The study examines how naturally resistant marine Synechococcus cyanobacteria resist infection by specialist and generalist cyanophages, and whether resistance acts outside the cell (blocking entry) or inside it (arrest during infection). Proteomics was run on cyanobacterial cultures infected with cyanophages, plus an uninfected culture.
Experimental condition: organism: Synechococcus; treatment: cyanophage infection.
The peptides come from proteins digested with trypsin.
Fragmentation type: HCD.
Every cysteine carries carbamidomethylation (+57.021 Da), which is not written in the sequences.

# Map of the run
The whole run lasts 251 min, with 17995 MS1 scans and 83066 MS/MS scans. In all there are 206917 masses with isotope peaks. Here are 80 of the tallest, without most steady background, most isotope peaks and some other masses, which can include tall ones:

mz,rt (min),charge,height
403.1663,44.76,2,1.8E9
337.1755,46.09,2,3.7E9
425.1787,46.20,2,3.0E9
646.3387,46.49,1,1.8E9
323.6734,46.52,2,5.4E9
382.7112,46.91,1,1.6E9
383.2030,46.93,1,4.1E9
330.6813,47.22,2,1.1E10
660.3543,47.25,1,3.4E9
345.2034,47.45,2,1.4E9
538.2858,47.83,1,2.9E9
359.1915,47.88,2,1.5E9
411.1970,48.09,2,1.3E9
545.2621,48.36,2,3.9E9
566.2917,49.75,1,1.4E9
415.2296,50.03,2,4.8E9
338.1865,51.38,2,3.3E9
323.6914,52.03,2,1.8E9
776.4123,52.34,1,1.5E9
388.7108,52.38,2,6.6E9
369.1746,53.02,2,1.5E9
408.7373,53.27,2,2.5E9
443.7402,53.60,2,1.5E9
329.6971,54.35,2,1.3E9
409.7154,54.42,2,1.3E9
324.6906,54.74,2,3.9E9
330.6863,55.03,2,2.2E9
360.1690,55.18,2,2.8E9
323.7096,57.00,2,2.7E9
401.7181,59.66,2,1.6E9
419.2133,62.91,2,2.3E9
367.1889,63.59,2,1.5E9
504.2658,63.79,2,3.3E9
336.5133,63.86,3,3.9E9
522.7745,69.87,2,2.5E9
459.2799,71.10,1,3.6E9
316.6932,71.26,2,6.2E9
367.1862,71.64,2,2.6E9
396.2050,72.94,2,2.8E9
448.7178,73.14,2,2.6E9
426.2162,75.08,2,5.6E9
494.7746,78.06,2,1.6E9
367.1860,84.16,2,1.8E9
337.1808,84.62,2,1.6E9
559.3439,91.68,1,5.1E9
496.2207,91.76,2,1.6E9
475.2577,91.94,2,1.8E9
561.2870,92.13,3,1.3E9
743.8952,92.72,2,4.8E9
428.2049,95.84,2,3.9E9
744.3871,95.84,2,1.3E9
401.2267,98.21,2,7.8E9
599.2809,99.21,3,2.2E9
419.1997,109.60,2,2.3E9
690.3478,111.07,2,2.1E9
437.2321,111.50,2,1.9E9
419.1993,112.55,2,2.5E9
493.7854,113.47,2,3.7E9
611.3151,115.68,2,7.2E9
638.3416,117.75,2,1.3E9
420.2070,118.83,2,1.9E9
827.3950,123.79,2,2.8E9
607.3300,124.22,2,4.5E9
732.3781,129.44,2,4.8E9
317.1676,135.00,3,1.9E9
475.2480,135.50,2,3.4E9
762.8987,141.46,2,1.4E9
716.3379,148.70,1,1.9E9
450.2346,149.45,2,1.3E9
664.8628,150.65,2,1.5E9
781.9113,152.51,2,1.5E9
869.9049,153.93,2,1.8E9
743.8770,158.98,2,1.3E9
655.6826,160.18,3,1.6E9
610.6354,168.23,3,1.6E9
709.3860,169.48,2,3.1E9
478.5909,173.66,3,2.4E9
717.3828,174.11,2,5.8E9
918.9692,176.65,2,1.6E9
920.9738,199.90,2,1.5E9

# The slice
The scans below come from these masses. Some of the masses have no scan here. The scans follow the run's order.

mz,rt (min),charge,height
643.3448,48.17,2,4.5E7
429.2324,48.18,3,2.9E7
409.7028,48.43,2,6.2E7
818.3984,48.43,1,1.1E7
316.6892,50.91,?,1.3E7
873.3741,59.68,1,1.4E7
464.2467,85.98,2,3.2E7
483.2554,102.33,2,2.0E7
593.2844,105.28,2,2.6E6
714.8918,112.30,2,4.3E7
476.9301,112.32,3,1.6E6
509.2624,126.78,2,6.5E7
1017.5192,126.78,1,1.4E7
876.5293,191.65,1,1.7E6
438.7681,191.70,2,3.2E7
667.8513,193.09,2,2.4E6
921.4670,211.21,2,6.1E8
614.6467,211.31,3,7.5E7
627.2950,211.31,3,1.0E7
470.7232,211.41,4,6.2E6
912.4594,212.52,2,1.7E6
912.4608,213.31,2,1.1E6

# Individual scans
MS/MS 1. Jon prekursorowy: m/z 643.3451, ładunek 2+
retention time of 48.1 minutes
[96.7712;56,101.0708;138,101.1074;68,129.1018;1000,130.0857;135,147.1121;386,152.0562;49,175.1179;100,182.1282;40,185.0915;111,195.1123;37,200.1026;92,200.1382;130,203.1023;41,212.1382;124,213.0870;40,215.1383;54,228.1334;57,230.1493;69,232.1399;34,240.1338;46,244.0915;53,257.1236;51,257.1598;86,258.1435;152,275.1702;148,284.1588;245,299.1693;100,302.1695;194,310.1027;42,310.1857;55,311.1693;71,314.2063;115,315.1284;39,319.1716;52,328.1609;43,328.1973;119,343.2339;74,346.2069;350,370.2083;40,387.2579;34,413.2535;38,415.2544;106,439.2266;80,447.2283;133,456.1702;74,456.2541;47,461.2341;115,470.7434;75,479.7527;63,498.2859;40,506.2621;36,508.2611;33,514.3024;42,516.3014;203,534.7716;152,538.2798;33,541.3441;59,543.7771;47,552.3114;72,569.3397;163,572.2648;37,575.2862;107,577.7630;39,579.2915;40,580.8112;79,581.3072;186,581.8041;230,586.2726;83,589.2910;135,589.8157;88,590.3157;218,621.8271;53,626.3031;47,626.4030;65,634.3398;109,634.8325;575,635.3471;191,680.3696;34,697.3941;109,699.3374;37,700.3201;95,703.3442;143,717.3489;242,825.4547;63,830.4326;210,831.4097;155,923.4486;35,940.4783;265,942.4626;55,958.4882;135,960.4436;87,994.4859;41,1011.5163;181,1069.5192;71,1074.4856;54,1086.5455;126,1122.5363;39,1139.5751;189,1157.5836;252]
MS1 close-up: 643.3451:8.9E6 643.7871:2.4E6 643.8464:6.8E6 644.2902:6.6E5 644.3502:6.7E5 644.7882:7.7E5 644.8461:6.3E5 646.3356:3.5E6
Annotated peaks: y1 147.1121; y2 275.1702; y3 346.2069; y4 461.2341; y5 589.2910; y6 717.3489; y7 830.4326; y8 958.4882; y8 2+ 479.7527; y9 1086.5455; y9 2+ 543.7771; y10 1157.5836; y10 2+ 579.2915; b2 200.1382; b3 328.1973; b4 456.2541; b5 569.3397; b6 697.3941; b7 825.4547; b8 940.4783; b8 2+ 470.7434; b9 1011.5163; b9 2+ 506.2621; b10 1139.5751; y1-H2O 129.1018; y1-NH3 130.0857; y2-H2O 257.1598; y2-NH3 258.1435; y5-NH3 572.2648; y6-H2O 699.3374; y6-NH3 700.3201; y9-NH3 1069.5192; y9-H2O 2+ 534.7716; b2-H2O 182.1282; b3-H2O 310.1857; b3-NH3 311.1693; b4-NH3 439.2266; b5-NH3 552.3114; b6-NH3 680.3696; b8-NH3 923.4486; b9-NH3 994.4859; a1 101.1074; a5 541.3441; precursor-H2O 2+ 634.3398; precursor-NH3 2+ 634.8325; int. AQ 200.1026; int. QD 244.0915; int. QQ 257.1236; int. QDA 315.1284; int. AQQ 328.1609; int. QQI 370.2083; Imm-Q 101.0708
Matches:
1. KAQQIQQDAQK 0.99

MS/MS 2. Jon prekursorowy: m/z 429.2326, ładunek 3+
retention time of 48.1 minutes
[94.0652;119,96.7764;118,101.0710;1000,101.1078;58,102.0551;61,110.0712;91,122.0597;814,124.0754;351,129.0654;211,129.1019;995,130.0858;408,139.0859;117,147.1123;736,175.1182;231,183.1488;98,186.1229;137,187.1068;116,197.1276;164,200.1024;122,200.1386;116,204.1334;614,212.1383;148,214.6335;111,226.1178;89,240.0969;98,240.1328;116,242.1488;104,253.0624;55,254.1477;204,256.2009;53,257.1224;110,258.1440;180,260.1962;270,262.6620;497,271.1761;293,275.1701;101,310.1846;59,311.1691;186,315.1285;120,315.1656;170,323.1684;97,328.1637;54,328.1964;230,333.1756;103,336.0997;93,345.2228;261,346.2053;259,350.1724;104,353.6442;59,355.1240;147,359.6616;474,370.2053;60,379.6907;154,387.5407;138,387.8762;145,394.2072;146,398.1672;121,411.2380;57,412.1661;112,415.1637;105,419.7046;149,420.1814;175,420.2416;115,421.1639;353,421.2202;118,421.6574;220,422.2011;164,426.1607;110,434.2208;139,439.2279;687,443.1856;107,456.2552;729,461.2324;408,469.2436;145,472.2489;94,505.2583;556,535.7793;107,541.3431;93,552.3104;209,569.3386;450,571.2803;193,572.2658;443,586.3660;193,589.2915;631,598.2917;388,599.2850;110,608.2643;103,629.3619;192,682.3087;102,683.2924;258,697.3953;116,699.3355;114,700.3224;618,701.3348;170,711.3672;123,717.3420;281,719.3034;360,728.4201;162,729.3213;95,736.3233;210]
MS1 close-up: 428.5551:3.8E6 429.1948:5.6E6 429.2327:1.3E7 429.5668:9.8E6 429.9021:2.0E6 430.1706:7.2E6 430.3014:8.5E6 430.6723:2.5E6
Same neutral mass as scan 1, in a different charge state and at about the same time. Recurring here: scan 1's b5, b6, y1, y2, y3, y4, y5 and y6.
Annotated peaks: y1 147.1123; y2 275.1701; y3 346.2053; y4 461.2324; y5 589.2915; y6 717.3420; b2 200.1386; b3 328.1964; b4 456.2552; b5 569.3386; b6 697.3953; y1-H2O 129.1019; y1-NH3 130.0858; y2-NH3 258.1440; y5-H2O 571.2803; y5-NH3 572.2658; y6-H2O 699.3355; y6-NH3 700.3224; y6-H2O 2+ 350.1724; b3-H2O 310.1846; b3-NH3 311.1691; b4-NH3 439.2279; b5-NH3 552.3104; a1 101.1078; a5 541.3431; int. QDA 315.1285; int. QQI 370.2053; int. QQDA 443.1856; Imm-Q 101.0710
Matches:
1. KAQQIQQDAQK 0.99

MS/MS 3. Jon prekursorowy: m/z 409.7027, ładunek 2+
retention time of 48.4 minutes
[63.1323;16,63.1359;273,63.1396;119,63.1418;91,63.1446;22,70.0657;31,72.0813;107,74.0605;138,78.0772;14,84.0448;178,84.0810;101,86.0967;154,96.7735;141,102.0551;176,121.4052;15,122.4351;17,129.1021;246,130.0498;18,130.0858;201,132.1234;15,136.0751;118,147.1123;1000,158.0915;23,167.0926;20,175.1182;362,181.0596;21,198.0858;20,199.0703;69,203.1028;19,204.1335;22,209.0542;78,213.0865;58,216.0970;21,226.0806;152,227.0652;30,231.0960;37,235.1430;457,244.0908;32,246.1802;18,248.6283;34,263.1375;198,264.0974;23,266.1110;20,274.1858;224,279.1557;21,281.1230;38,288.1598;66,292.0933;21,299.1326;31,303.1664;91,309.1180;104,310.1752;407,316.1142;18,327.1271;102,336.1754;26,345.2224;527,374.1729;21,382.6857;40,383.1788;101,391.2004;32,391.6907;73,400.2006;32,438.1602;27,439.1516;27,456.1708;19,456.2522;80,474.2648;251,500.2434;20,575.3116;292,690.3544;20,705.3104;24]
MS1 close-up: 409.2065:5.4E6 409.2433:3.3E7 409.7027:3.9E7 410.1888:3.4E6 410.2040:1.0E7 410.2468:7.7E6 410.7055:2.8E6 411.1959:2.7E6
Annotated peaks: y1 175.1182; y2 274.1858; y3 345.2224; y4 474.2648; y5 575.3116; y5 2+ 288.1598; b2 244.0908; y1-NH3 158.0915; y4-H2O 456.2522; y5-H2O 2+ 279.1557; y6-H2O 2+ 336.1754; b2-H2O 226.0806; b2-NH3 227.0652; b3-H2O 327.1271; b4-H2O 456.1708; a1 102.0551; a2 216.0970; Imm-V 72.0813; Imm-T 74.0605; Imm-E-H2O 84.0448
Matches:
1. ENTEAVR 0.98

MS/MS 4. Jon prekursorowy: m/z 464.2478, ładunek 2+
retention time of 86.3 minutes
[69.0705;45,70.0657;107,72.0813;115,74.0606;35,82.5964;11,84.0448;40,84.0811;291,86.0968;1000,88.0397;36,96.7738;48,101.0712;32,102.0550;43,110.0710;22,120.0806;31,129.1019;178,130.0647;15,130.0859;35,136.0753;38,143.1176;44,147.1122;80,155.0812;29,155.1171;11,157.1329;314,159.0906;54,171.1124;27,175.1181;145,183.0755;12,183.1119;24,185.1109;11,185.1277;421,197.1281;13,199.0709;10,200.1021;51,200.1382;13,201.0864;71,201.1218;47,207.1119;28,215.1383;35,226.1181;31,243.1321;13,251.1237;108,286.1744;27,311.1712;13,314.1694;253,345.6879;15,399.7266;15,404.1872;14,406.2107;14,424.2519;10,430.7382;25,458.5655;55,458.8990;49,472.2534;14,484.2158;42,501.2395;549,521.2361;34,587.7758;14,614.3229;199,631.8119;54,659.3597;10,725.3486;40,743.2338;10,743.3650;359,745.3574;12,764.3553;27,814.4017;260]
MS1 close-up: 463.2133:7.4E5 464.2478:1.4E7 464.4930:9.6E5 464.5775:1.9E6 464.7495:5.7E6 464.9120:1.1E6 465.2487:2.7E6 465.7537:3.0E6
Annotated peaks: y1 175.1181; y3 404.1872; y4 501.2395; y4 2+ 251.1237; y5 614.3229; y6 743.3650; y7 814.4017; b2 185.1277; b3 314.1694; y4-NH3 484.2158; y6-H2O 725.3486; a2 157.1329; a3 286.1744; int. AE-H2O 183.0755; int. AE 201.0864; int. EL-CO 215.1383; int. EL 243.1321; Imm-P 70.0657; Imm-E-H2O 84.0448; Imm-L/I 86.0968; Imm-D 88.0397; Imm-E 102.0550
Matches:
1. IAELPNDR 0.99

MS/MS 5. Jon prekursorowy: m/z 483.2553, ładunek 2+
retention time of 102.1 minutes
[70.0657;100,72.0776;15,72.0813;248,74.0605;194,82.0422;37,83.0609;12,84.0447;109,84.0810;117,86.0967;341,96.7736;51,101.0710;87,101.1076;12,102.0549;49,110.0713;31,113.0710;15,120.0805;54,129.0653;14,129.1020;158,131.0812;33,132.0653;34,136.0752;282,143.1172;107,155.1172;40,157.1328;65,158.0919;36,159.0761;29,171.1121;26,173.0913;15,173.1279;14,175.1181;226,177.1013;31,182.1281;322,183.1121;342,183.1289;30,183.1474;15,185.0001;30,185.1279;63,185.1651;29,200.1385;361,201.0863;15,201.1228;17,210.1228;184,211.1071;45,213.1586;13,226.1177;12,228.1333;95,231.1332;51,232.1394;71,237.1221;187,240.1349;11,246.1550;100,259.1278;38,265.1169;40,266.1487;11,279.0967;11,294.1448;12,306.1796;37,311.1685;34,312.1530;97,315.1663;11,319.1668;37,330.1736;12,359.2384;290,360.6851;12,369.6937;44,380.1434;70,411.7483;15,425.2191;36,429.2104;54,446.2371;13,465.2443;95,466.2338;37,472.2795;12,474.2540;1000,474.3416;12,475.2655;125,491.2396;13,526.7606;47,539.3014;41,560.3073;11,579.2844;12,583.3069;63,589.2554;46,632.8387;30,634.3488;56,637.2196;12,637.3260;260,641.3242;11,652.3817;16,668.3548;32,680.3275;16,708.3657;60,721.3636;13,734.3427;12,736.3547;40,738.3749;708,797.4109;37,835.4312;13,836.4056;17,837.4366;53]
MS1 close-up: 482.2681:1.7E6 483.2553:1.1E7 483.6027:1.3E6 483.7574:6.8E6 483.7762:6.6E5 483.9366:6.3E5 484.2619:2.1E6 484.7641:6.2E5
Annotated peaks: y1 175.1181; y2 246.1550; y3 359.2384; y5 637.3260; y5 2+ 319.1668; y6 738.3749; y6 2+ 369.6937; y7 837.4366; b2 228.1333; y1-NH3 158.0919; y6-H2O 2+ 360.6851; b2-H2O 210.1228; b2-NH3 211.1071; b3-H2O 311.1685; b3-NH3 312.1530; b5-H2O 589.2554; a1 101.0710; a2 200.1385; precursor-H2O 2+ 474.2540; int. LA-CO 157.1328; int. VT-CO 173.1279; int. VT-H2O 183.1121; int. LA 185.1279; int. VT 201.1228; int. TY-CO 237.1221; int. TY 265.1169; int. YD 279.0967; int. TYD 380.1434; Imm-V 72.0813; Imm-T 74.0605; Imm-Q-NH3 84.0447; Imm-L/I 86.0967; Imm-Y 136.0752
Matches:
1. QVTYDLAR 0.99

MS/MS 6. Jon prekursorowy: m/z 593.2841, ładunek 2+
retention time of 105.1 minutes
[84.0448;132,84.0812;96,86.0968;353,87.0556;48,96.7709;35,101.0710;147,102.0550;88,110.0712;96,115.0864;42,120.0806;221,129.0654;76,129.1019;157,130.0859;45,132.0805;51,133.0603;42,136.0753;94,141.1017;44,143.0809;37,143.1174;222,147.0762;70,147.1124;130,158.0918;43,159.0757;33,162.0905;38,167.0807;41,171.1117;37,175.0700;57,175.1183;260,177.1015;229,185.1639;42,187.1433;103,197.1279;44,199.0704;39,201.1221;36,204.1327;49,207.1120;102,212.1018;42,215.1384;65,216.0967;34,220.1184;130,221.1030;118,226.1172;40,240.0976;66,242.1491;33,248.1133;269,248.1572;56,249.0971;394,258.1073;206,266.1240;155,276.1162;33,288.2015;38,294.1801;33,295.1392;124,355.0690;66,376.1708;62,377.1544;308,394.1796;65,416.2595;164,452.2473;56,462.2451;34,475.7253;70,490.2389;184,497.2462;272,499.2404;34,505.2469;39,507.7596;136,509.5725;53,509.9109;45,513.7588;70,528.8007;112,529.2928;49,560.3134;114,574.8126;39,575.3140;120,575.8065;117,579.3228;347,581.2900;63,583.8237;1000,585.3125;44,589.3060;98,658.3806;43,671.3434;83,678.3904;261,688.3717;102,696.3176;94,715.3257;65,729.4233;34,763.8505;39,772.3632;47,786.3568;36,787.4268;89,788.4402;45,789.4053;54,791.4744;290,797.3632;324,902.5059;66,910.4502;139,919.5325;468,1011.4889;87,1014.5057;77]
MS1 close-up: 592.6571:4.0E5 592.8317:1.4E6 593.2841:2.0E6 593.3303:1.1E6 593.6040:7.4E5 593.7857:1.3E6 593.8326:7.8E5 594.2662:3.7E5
Annotated peaks: y1 147.1124; y2 248.1572; y4 452.2473; y5 581.2900; y6 696.3176; y7 797.3632; y8 910.4502; y9 1011.4889; b2 175.0700; b3 276.1162; b5 490.2389; y1-H2O 129.1019; y1-NH3 130.0859; y9-H2O 2+ 497.2462; b3-H2O 258.1073; a2 147.0762; Imm-E-H2O 84.0448; Imm-K-NH3 84.0812; Imm-L/I 86.0968; Imm-E 102.0550; Imm-F 120.0806
Matches:
1. SSTLTDEGFTK 0.99

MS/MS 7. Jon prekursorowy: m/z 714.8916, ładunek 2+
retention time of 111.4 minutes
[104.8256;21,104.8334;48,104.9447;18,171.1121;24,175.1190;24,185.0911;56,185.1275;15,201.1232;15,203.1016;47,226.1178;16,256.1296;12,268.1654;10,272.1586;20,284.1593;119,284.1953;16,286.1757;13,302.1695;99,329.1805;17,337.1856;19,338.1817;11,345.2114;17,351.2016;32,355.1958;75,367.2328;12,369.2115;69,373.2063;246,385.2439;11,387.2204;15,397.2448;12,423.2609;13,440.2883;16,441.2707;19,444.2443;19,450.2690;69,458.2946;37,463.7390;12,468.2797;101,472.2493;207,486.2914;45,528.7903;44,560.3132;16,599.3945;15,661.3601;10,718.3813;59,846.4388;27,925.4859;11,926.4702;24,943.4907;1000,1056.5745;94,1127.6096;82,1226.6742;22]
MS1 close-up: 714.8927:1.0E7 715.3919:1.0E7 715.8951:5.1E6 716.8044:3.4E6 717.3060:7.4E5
Annotated peaks: y1 175.1190; y5 560.3132; y6 661.3601; y7 718.3813; y8 846.4388; y9 943.4907; y9 2+ 472.2493; y10 1056.5745; y10 2+ 528.7903; y11 1127.6096; y12 1226.6742; b2 203.1016; b3 302.1695; b4 373.2063; b5 486.2914; y9-H2O 925.4859; y9-NH3 926.4702; y9-NH3 2+ 463.7390; b2-H2O 185.0911; b3-H2O 284.1593; b4-H2O 355.1958; b5-H2O 468.2797; a4 345.2114; a5 458.2946; int. VA 171.1121; int. AL 185.1275; int. TV 201.1232; int. PQ 226.1178; int. TVA 272.1586; int. VAL 284.1953; int. QTV 329.1805; int. TVAL 385.2439
Matches:
1. TTVALPQGTGQTVR 0.99

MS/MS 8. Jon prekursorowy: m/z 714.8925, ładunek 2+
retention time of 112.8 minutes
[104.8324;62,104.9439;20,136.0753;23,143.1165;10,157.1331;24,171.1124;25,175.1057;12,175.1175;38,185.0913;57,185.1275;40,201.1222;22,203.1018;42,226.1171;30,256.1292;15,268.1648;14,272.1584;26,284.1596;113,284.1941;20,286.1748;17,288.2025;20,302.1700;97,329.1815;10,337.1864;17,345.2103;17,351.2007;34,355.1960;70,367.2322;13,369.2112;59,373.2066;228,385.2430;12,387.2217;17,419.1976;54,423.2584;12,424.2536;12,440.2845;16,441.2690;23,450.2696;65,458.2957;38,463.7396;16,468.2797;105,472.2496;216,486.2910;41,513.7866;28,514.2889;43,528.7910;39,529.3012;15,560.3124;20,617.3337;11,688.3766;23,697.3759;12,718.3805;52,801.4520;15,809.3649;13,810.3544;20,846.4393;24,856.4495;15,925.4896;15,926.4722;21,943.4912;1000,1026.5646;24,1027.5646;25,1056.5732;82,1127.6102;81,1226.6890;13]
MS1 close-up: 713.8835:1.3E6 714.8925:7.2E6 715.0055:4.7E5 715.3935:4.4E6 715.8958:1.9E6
Same precursor as scan 7. Recurring here: that scan's y7, y8, y9, y9 2+, y10, y10 2+, y11 and y12.
Annotated peaks: y1 175.1175; y5 560.3124; y7 718.3805; y8 846.4393; y9 943.4912; y9 2+ 472.2496; y10 1056.5732; y10 2+ 528.7910; y11 1127.6102; y12 1226.6890; b2 203.1018; b3 302.1700; b4 373.2066; b5 486.2910; y9-H2O 925.4896; y9-NH3 926.4722; y9-NH3 2+ 463.7396; b2-H2O 185.0913; b3-H2O 284.1596; b4-H2O 355.1960; b5-H2O 468.2797; a2 175.1057; a4 345.2103; a5 458.2957; int. VA-CO 143.1165; int. AL-CO 157.1331; int. VA 171.1124; int. AL 185.1275; int. TV 201.1222; int. PQ 226.1171; int. TVA 272.1584; int. VAL 284.1941; int. QTV 329.1815; int. TVAL 385.2430
Matches:
1. TTVALPQGTGQTVR 0.99

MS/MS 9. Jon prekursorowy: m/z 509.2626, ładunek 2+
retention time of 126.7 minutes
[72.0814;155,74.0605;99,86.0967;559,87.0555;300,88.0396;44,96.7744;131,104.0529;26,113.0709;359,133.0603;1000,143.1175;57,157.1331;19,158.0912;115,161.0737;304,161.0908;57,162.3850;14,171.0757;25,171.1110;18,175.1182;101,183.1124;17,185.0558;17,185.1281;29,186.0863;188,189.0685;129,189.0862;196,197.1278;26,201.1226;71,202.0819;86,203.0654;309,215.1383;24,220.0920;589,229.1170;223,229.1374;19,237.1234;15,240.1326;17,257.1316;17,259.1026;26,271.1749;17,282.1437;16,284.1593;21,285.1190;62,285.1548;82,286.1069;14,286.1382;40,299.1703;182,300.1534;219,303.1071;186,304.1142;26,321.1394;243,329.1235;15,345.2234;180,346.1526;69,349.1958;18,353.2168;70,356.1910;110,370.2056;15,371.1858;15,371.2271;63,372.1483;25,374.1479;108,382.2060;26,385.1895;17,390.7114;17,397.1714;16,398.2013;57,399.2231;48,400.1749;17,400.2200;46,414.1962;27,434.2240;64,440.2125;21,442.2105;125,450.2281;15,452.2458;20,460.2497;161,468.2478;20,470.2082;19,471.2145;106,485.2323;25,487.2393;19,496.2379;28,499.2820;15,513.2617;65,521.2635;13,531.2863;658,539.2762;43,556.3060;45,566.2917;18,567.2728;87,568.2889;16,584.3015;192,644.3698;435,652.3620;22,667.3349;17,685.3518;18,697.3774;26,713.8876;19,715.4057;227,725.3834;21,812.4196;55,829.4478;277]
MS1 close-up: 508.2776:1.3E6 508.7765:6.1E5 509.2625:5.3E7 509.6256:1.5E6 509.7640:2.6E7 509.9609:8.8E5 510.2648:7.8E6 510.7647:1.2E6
Annotated peaks: y1 175.1182; y3 345.2234; y4 460.2497; y5 531.2863; y6 644.3698; y7 715.4057; y8 829.4478; b2 189.0685; b3 303.1071; b4 374.1479; y1-NH3 158.0912; y8-NH3 812.4196; b5-NH3 470.2082; a2 161.0737; a4 346.1526; int. DAV 286.1382; int. NAL 299.1703; int. LAD 300.1534; int. NALA 370.2056; Imm-V 72.0814; Imm-L/I 86.0967; Imm-N 87.0555; Imm-D 88.0396; Imm-M 104.0529
Matches:
1. GMNALADAVR 0.99

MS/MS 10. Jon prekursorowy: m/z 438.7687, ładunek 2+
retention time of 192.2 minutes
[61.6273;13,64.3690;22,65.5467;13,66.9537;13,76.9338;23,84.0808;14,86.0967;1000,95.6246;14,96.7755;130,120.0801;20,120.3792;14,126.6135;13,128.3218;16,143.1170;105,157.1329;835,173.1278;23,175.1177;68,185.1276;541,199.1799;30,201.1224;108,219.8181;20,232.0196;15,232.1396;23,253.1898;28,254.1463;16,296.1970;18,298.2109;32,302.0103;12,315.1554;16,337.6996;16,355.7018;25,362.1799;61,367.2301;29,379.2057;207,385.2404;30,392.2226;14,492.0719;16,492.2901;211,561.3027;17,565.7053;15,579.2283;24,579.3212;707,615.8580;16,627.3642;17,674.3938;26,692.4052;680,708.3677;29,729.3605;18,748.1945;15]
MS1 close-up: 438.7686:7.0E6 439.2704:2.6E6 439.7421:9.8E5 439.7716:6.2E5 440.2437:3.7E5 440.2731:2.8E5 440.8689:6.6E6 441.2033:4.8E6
Annotated peaks: y1 175.1177; y2 232.1396; y3 379.2057; y4 492.2901; y5 579.3212; y6 692.4052; b2 185.1276; b3 298.2109; b4 385.2404; y3-NH3 362.1799; y6-H2O 674.3938; y6-H2O 2+ 337.6996; b4-H2O 367.2301; a2 157.1329; int. LS-CO 173.1278; int. LS 201.1224; Imm-L/I 86.0967; Imm-F 120.0801
Matches:
1. ALLSIFGR 0.99

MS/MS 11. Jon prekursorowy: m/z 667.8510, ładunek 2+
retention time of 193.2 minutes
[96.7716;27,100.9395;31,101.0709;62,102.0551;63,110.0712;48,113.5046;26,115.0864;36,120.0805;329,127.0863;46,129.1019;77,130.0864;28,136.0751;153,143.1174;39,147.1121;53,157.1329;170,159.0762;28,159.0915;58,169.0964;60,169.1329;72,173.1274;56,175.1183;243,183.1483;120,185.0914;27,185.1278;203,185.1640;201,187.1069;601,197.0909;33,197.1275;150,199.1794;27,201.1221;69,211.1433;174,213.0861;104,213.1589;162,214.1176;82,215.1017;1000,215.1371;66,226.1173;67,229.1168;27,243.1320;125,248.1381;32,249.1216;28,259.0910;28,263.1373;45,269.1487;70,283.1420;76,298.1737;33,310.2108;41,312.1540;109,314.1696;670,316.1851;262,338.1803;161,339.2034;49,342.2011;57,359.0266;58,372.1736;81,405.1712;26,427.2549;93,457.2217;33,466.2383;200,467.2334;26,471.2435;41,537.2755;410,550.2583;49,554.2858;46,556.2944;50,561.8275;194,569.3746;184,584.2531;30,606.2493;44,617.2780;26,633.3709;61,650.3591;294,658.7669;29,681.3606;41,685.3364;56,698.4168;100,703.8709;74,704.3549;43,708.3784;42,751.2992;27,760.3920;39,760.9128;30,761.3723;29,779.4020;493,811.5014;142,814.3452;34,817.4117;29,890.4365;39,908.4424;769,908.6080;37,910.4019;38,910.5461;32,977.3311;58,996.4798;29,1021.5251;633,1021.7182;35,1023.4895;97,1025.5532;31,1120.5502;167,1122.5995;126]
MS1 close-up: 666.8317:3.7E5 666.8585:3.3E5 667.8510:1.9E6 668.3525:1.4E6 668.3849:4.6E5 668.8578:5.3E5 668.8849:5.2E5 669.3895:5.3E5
Annotated peaks: y1 175.1183; y2 338.1803; y3 466.2383; y4 537.2755; y5 650.3591; y6 779.4020; y7 908.4424; y8 1021.5251; b2 215.1017; b3 314.1696; b4 427.2549; b5 556.2944; b6 685.3364; y7-H2O 890.4365; b2-H2O 197.0909; a2 187.1069; int. IA-CO 157.1329; int. IA 185.1278; int. VL-CO 185.1640; int. VL 213.1589; int. LE-CO 215.1371; int. LE 243.1320; int. EE 259.0910; int. VLE 342.2011; int. LEE 372.1736; int. VLEE 471.2435; Imm-Q 101.0709; Imm-E 102.0551; Imm-Y 136.0751
Matches:
1. DVVLEEIAQYR 0.99

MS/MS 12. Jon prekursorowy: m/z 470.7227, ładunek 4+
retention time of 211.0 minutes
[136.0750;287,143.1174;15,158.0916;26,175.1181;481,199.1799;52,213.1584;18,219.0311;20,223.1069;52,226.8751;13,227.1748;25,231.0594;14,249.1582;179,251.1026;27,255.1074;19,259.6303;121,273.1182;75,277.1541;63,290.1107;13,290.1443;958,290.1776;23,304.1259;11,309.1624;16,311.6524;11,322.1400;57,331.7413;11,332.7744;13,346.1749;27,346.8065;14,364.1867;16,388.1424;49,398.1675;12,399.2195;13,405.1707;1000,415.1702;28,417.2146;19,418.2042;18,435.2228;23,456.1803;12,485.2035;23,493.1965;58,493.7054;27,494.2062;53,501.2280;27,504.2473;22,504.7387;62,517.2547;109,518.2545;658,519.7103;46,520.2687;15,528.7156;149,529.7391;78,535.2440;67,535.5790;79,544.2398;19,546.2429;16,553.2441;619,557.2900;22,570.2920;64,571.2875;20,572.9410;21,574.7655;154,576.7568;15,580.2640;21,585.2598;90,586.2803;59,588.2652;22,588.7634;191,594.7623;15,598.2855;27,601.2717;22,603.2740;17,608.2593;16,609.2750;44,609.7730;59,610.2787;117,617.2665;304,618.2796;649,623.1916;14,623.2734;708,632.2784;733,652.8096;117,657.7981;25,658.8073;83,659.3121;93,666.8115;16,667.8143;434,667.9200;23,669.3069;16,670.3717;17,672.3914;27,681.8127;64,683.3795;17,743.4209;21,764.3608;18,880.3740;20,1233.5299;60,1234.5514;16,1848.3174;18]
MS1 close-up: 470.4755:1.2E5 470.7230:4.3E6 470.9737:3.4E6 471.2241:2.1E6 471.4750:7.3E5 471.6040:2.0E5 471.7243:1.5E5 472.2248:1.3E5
Annotated peaks: y1 175.1181; y2 290.1443; y3 405.1707; y4 518.2545; y4 2+ 259.6303; y5 2+ 309.1624; y9 2+ 493.1965; y10 2+ 528.7156; y11 2+ 585.2598; b2 277.1541; b3 364.1867; b5 598.2855; y1-NH3 158.0916; y2-NH3 273.1182; y3-NH3 388.1424; y4-NH3 501.2280; y10-H2O 2+ 519.7103; b3-H2O 346.1749; a2 249.1582; a5 570.2920; int. LL-CO 199.1799; int. VL 213.1584; int. SY-CO 223.1069; int. LL 227.1748; int. DD 231.0594; int. SY 251.1026; int. SYA-H2O 304.1259; int. SYA 322.1400; int. ISYA 435.2228; Imm-Y 136.0750
Matches:
1. YISYALLAGDASVLDDR and a calcium ion in place of two protons (+37.947 Da), position not fixed by the fragments 0.90

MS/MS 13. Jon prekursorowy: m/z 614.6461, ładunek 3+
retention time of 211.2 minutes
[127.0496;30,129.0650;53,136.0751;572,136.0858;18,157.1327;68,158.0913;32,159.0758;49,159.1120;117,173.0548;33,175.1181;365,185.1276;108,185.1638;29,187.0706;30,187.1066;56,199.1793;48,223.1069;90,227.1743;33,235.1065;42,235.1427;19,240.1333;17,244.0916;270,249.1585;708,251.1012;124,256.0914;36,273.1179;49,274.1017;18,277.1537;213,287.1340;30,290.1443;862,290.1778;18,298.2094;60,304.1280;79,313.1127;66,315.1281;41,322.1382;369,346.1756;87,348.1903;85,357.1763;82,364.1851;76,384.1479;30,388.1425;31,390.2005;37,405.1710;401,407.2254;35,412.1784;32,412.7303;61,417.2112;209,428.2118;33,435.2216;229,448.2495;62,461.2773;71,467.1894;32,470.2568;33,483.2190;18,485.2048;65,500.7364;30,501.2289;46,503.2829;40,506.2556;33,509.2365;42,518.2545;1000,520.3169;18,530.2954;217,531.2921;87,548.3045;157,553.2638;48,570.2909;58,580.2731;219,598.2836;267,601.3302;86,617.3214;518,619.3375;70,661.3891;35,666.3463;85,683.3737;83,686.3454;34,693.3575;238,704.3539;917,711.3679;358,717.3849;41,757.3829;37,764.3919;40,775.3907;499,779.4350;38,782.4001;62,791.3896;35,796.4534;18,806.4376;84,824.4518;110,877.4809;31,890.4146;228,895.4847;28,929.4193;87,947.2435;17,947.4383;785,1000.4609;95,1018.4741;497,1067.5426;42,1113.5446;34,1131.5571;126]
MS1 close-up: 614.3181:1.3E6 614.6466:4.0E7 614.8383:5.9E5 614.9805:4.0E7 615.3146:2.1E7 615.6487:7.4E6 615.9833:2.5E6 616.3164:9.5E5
Relative to scan 12, the neutral mass is about 37.95 Da lighter. Recurring here: that scan's b2, b3, b5, y1, y2, y3 and y4.
Annotated peaks: y1 175.1181; y2 290.1443; y3 405.1710; y4 518.2545; y5 617.3214; y6 704.3539; y7 775.3907; y8 890.4146; y9 947.4383; y10 1018.4741; y11 1131.5571; b2 277.1537; b3 364.1851; b5 598.2836; b6 711.3679; b7 824.4518; b8 895.4847; b10 1067.5426; y1-NH3 158.0913; y2-NH3 273.1179; y3-NH3 388.1425; y4-NH3 501.2289; y6-H2O 686.3454; y7-H2O 757.3829; y9-H2O 929.4193; y10-H2O 1000.4609; y10-H2O 2+ 500.7364; y11-H2O 1113.5446; b3-H2O 346.1756; b4-H2O 509.2365; b5-H2O 580.2731; b6-H2O 693.3575; b7-H2O 806.4376; b8-H2O 877.4809; a2 249.1585; a5 570.2909; a6 683.3737; a7 796.4534; int. AG 129.0650; int. AL-CO 157.1327; int. AS 159.0758; int. SV-CO 159.1120; int. GD 173.0548; int. AL 185.1276; int. DA 187.0706; int. SV 187.1066; int. LL-CO 199.1793; int. SY-CO 223.1069; int. LL 227.1743; int. YA 235.1065; int. AGD 244.0916; int. SY 251.1012; int. DAS-H2O 256.0914; int. DAS 274.1017; int. ALL 298.2094; int. SYA-H2O 304.1280; int. AGDA 315.1281; int. SYA 322.1382; int. YAL 348.1903; int. LAGD 357.1763; int. ISYA 435.2216; int. YALL 461.2773; Imm-Y 136.0751
Matches:
1. YISYALLAGDASVLDDR 0.98

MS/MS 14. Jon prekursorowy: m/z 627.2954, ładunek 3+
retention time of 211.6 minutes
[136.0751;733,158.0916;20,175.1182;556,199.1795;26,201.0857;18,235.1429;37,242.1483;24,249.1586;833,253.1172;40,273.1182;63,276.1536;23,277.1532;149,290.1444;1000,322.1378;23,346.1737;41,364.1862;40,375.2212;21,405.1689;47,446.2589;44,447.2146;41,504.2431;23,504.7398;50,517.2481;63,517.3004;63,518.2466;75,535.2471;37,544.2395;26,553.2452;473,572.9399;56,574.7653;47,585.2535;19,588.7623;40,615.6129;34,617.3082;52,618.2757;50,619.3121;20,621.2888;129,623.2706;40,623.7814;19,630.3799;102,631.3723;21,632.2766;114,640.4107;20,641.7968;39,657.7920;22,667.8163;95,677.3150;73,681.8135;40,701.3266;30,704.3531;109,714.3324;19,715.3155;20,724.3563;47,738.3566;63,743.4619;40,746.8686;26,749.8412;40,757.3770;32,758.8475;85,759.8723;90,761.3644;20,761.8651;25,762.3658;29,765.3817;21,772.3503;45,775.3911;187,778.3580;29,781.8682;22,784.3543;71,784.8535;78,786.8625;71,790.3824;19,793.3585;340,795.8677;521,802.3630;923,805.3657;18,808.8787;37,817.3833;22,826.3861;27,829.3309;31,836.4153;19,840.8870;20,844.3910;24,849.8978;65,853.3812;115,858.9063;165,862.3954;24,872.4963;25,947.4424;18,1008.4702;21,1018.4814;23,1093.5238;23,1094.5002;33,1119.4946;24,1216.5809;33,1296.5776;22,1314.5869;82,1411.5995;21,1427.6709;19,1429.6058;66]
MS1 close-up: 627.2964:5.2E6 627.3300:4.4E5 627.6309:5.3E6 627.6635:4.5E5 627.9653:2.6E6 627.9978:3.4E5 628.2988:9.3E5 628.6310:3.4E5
The same neutral mass and time as scan 12, whose b2, b3, y2, y3, y4 and y11 2+ recur. So this is probably the same peptide, though this scan can't settle it alone.
Annotated peaks: no ion series assigned
Matches: none found

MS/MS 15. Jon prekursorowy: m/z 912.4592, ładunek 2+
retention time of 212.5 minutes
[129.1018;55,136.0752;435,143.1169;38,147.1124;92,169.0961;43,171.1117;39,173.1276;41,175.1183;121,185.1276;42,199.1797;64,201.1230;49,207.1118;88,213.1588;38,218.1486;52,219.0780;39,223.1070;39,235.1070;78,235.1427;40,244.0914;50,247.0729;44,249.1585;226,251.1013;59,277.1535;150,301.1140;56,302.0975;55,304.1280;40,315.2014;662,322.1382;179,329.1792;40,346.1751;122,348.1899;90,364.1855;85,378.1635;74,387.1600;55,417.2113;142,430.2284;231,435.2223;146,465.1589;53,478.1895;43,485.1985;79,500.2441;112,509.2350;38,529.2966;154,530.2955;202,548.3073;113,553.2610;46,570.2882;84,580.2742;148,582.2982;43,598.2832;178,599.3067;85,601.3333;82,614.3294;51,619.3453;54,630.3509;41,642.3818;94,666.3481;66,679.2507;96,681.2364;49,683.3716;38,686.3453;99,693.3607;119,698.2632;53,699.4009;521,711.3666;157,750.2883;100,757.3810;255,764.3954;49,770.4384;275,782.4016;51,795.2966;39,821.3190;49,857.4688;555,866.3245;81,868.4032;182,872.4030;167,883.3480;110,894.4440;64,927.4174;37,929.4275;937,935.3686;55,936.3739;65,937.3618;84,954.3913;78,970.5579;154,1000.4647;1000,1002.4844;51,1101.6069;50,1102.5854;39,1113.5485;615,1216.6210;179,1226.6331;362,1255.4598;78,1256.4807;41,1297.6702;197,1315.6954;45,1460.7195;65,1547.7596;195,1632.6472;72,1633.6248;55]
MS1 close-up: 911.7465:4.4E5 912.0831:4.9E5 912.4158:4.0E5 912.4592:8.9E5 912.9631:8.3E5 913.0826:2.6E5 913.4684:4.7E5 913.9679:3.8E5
Annotated peaks: y1 175.1183; y3 387.1600; y4 500.2441; y5 599.3067; y6 686.3453; y7 757.3810; y8 872.4030; y9 929.4275; y10 1000.4647; y11 1113.5485; y12 1226.6331; y13 1297.6702; y14 1460.7195; y15 1547.7596; b2 277.1535; b3 364.1855; b5 598.2832; b6 711.3666; b3-H2O 346.1751; b4-H2O 509.2350; b5-H2O 580.2742; b6-H2O 693.3607; a2 249.1585; a5 570.2882; a6 683.3716; int. IS-CO 173.1276; int. AL 185.1276; int. IS 201.1230; int. YA-CO 207.1118; int. VL 213.1588; int. SY-CO 223.1070; int. YA 235.1070; int. AGD 244.0914; int. SY 251.1013; int. SYA-H2O 304.1280; int. SYA 322.1382; int. YAL 348.1899; int. ISYA 435.2223; Imm-Y 136.0752
Matches:
1. YISYALLAGDASVLD(-18.01)DR 0.45
2. YISYALLAGDASVLDD(-18.01)R 0.45

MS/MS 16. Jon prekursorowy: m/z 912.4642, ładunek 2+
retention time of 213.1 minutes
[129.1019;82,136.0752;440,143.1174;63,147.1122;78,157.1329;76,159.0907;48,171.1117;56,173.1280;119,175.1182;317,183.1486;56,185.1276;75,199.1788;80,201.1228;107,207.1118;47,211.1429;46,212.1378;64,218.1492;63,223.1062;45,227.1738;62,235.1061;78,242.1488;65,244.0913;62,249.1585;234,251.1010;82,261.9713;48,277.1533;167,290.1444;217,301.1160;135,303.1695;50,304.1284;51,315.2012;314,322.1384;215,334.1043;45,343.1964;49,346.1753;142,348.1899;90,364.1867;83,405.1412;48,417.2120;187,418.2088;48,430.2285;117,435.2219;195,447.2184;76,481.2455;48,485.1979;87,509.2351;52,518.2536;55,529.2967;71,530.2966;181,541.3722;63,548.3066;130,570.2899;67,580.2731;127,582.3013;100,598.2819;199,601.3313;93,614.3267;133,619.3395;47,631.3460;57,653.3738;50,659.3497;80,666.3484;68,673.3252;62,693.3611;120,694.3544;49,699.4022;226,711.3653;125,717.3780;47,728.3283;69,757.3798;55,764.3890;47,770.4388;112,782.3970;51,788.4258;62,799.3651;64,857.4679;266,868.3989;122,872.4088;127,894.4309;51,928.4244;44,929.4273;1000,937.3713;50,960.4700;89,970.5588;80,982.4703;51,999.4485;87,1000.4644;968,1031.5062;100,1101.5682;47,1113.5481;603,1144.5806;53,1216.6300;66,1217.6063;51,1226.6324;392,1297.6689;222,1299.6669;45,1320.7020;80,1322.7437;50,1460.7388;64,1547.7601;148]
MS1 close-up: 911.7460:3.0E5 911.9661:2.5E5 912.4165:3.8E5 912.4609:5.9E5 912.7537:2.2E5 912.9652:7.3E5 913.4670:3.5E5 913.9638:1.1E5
Against scan 13, the neutral mass is about 18.00 Da lighter. The peaks in common include that scan's b2, b3, b5, b6, y1, y2 and y4. Shifted by that mass: that scan's y7 to 757.3798, y8 to 872.4088, y9 to 929.4273, y10 to 1000.4644, y11 to 1113.5481.
Annotated peaks: y1 175.1182; y2 290.1444; y4 518.2536; y7 757.3798; y8 872.4088; y9 929.4273; y10 1000.4644; y11 1113.5481; y12 1226.6324; y13 1297.6689; y14 1460.7388; y15 1547.7601; b2 277.1533; b3 364.1867; b5 598.2819; b6 711.3653; b3-H2O 346.1753; b4-H2O 509.2351; b5-H2O 580.2731; b6-H2O 693.3611; a2 249.1585; a5 570.2899; int. AL-CO 157.1329; int. IS-CO 173.1280; int. AL 185.1276; int. LL-CO 199.1788; int. IS 201.1228; int. YA-CO 207.1118; int. SY-CO 223.1062; int. LL 227.1738; int. YA 235.1061; int. LAG 242.1488; int. AGD 244.0913; int. SY 251.1010; int. SYA-H2O 304.1284; int. SYA 322.1384; int. YAL 348.1899; int. ISYA 435.2219; Imm-Y 136.0752
Matches:
1. YISYALLAGDAS(-18.01)VLDDR 0.70
2. YISYALLAGD(-18.01)ASVLDDR 0.10
3. YISYALLAGDASVLD(-18.01)DR 0.05

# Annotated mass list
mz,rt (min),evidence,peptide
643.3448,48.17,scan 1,KAQQIQQDAQK
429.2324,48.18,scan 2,KAQQIQQDAQK
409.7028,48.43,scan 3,ENTEAVR
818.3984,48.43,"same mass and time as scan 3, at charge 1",ENTEAVR
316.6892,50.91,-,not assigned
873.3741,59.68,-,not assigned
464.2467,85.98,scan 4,IAELPNDR
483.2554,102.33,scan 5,QVTYDLAR
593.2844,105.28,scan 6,SSTLTDEGFTK
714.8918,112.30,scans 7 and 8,TTVALPQGTGQTVR
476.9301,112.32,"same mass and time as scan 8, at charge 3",TTVALPQGTGQTVR
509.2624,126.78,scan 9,GMNALADAVR
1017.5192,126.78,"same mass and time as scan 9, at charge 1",GMNALADAVR
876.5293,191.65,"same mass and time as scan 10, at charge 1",ALLSIFGR
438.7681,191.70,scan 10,ALLSIFGR
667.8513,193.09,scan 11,DVVLEEIAQYR
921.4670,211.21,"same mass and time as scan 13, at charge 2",YISYALLAGDASVLDDR
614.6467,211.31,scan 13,YISYALLAGDASVLDDR
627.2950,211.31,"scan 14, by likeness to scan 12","YISYALLAGDASVLDDR and a calcium ion in place of two protons (+37.947 Da), position not fixed by the fragments"
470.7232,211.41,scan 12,YISYALLAGDASVLDDR with a calcium ion in place of two protons (+37.947 Da); the site is not settled
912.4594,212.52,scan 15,YISYALLAGDASVLD(-18.01)DR (site uncertain)
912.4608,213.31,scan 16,YISYALLAGDAS(-18.01)VLDDR (site uncertain)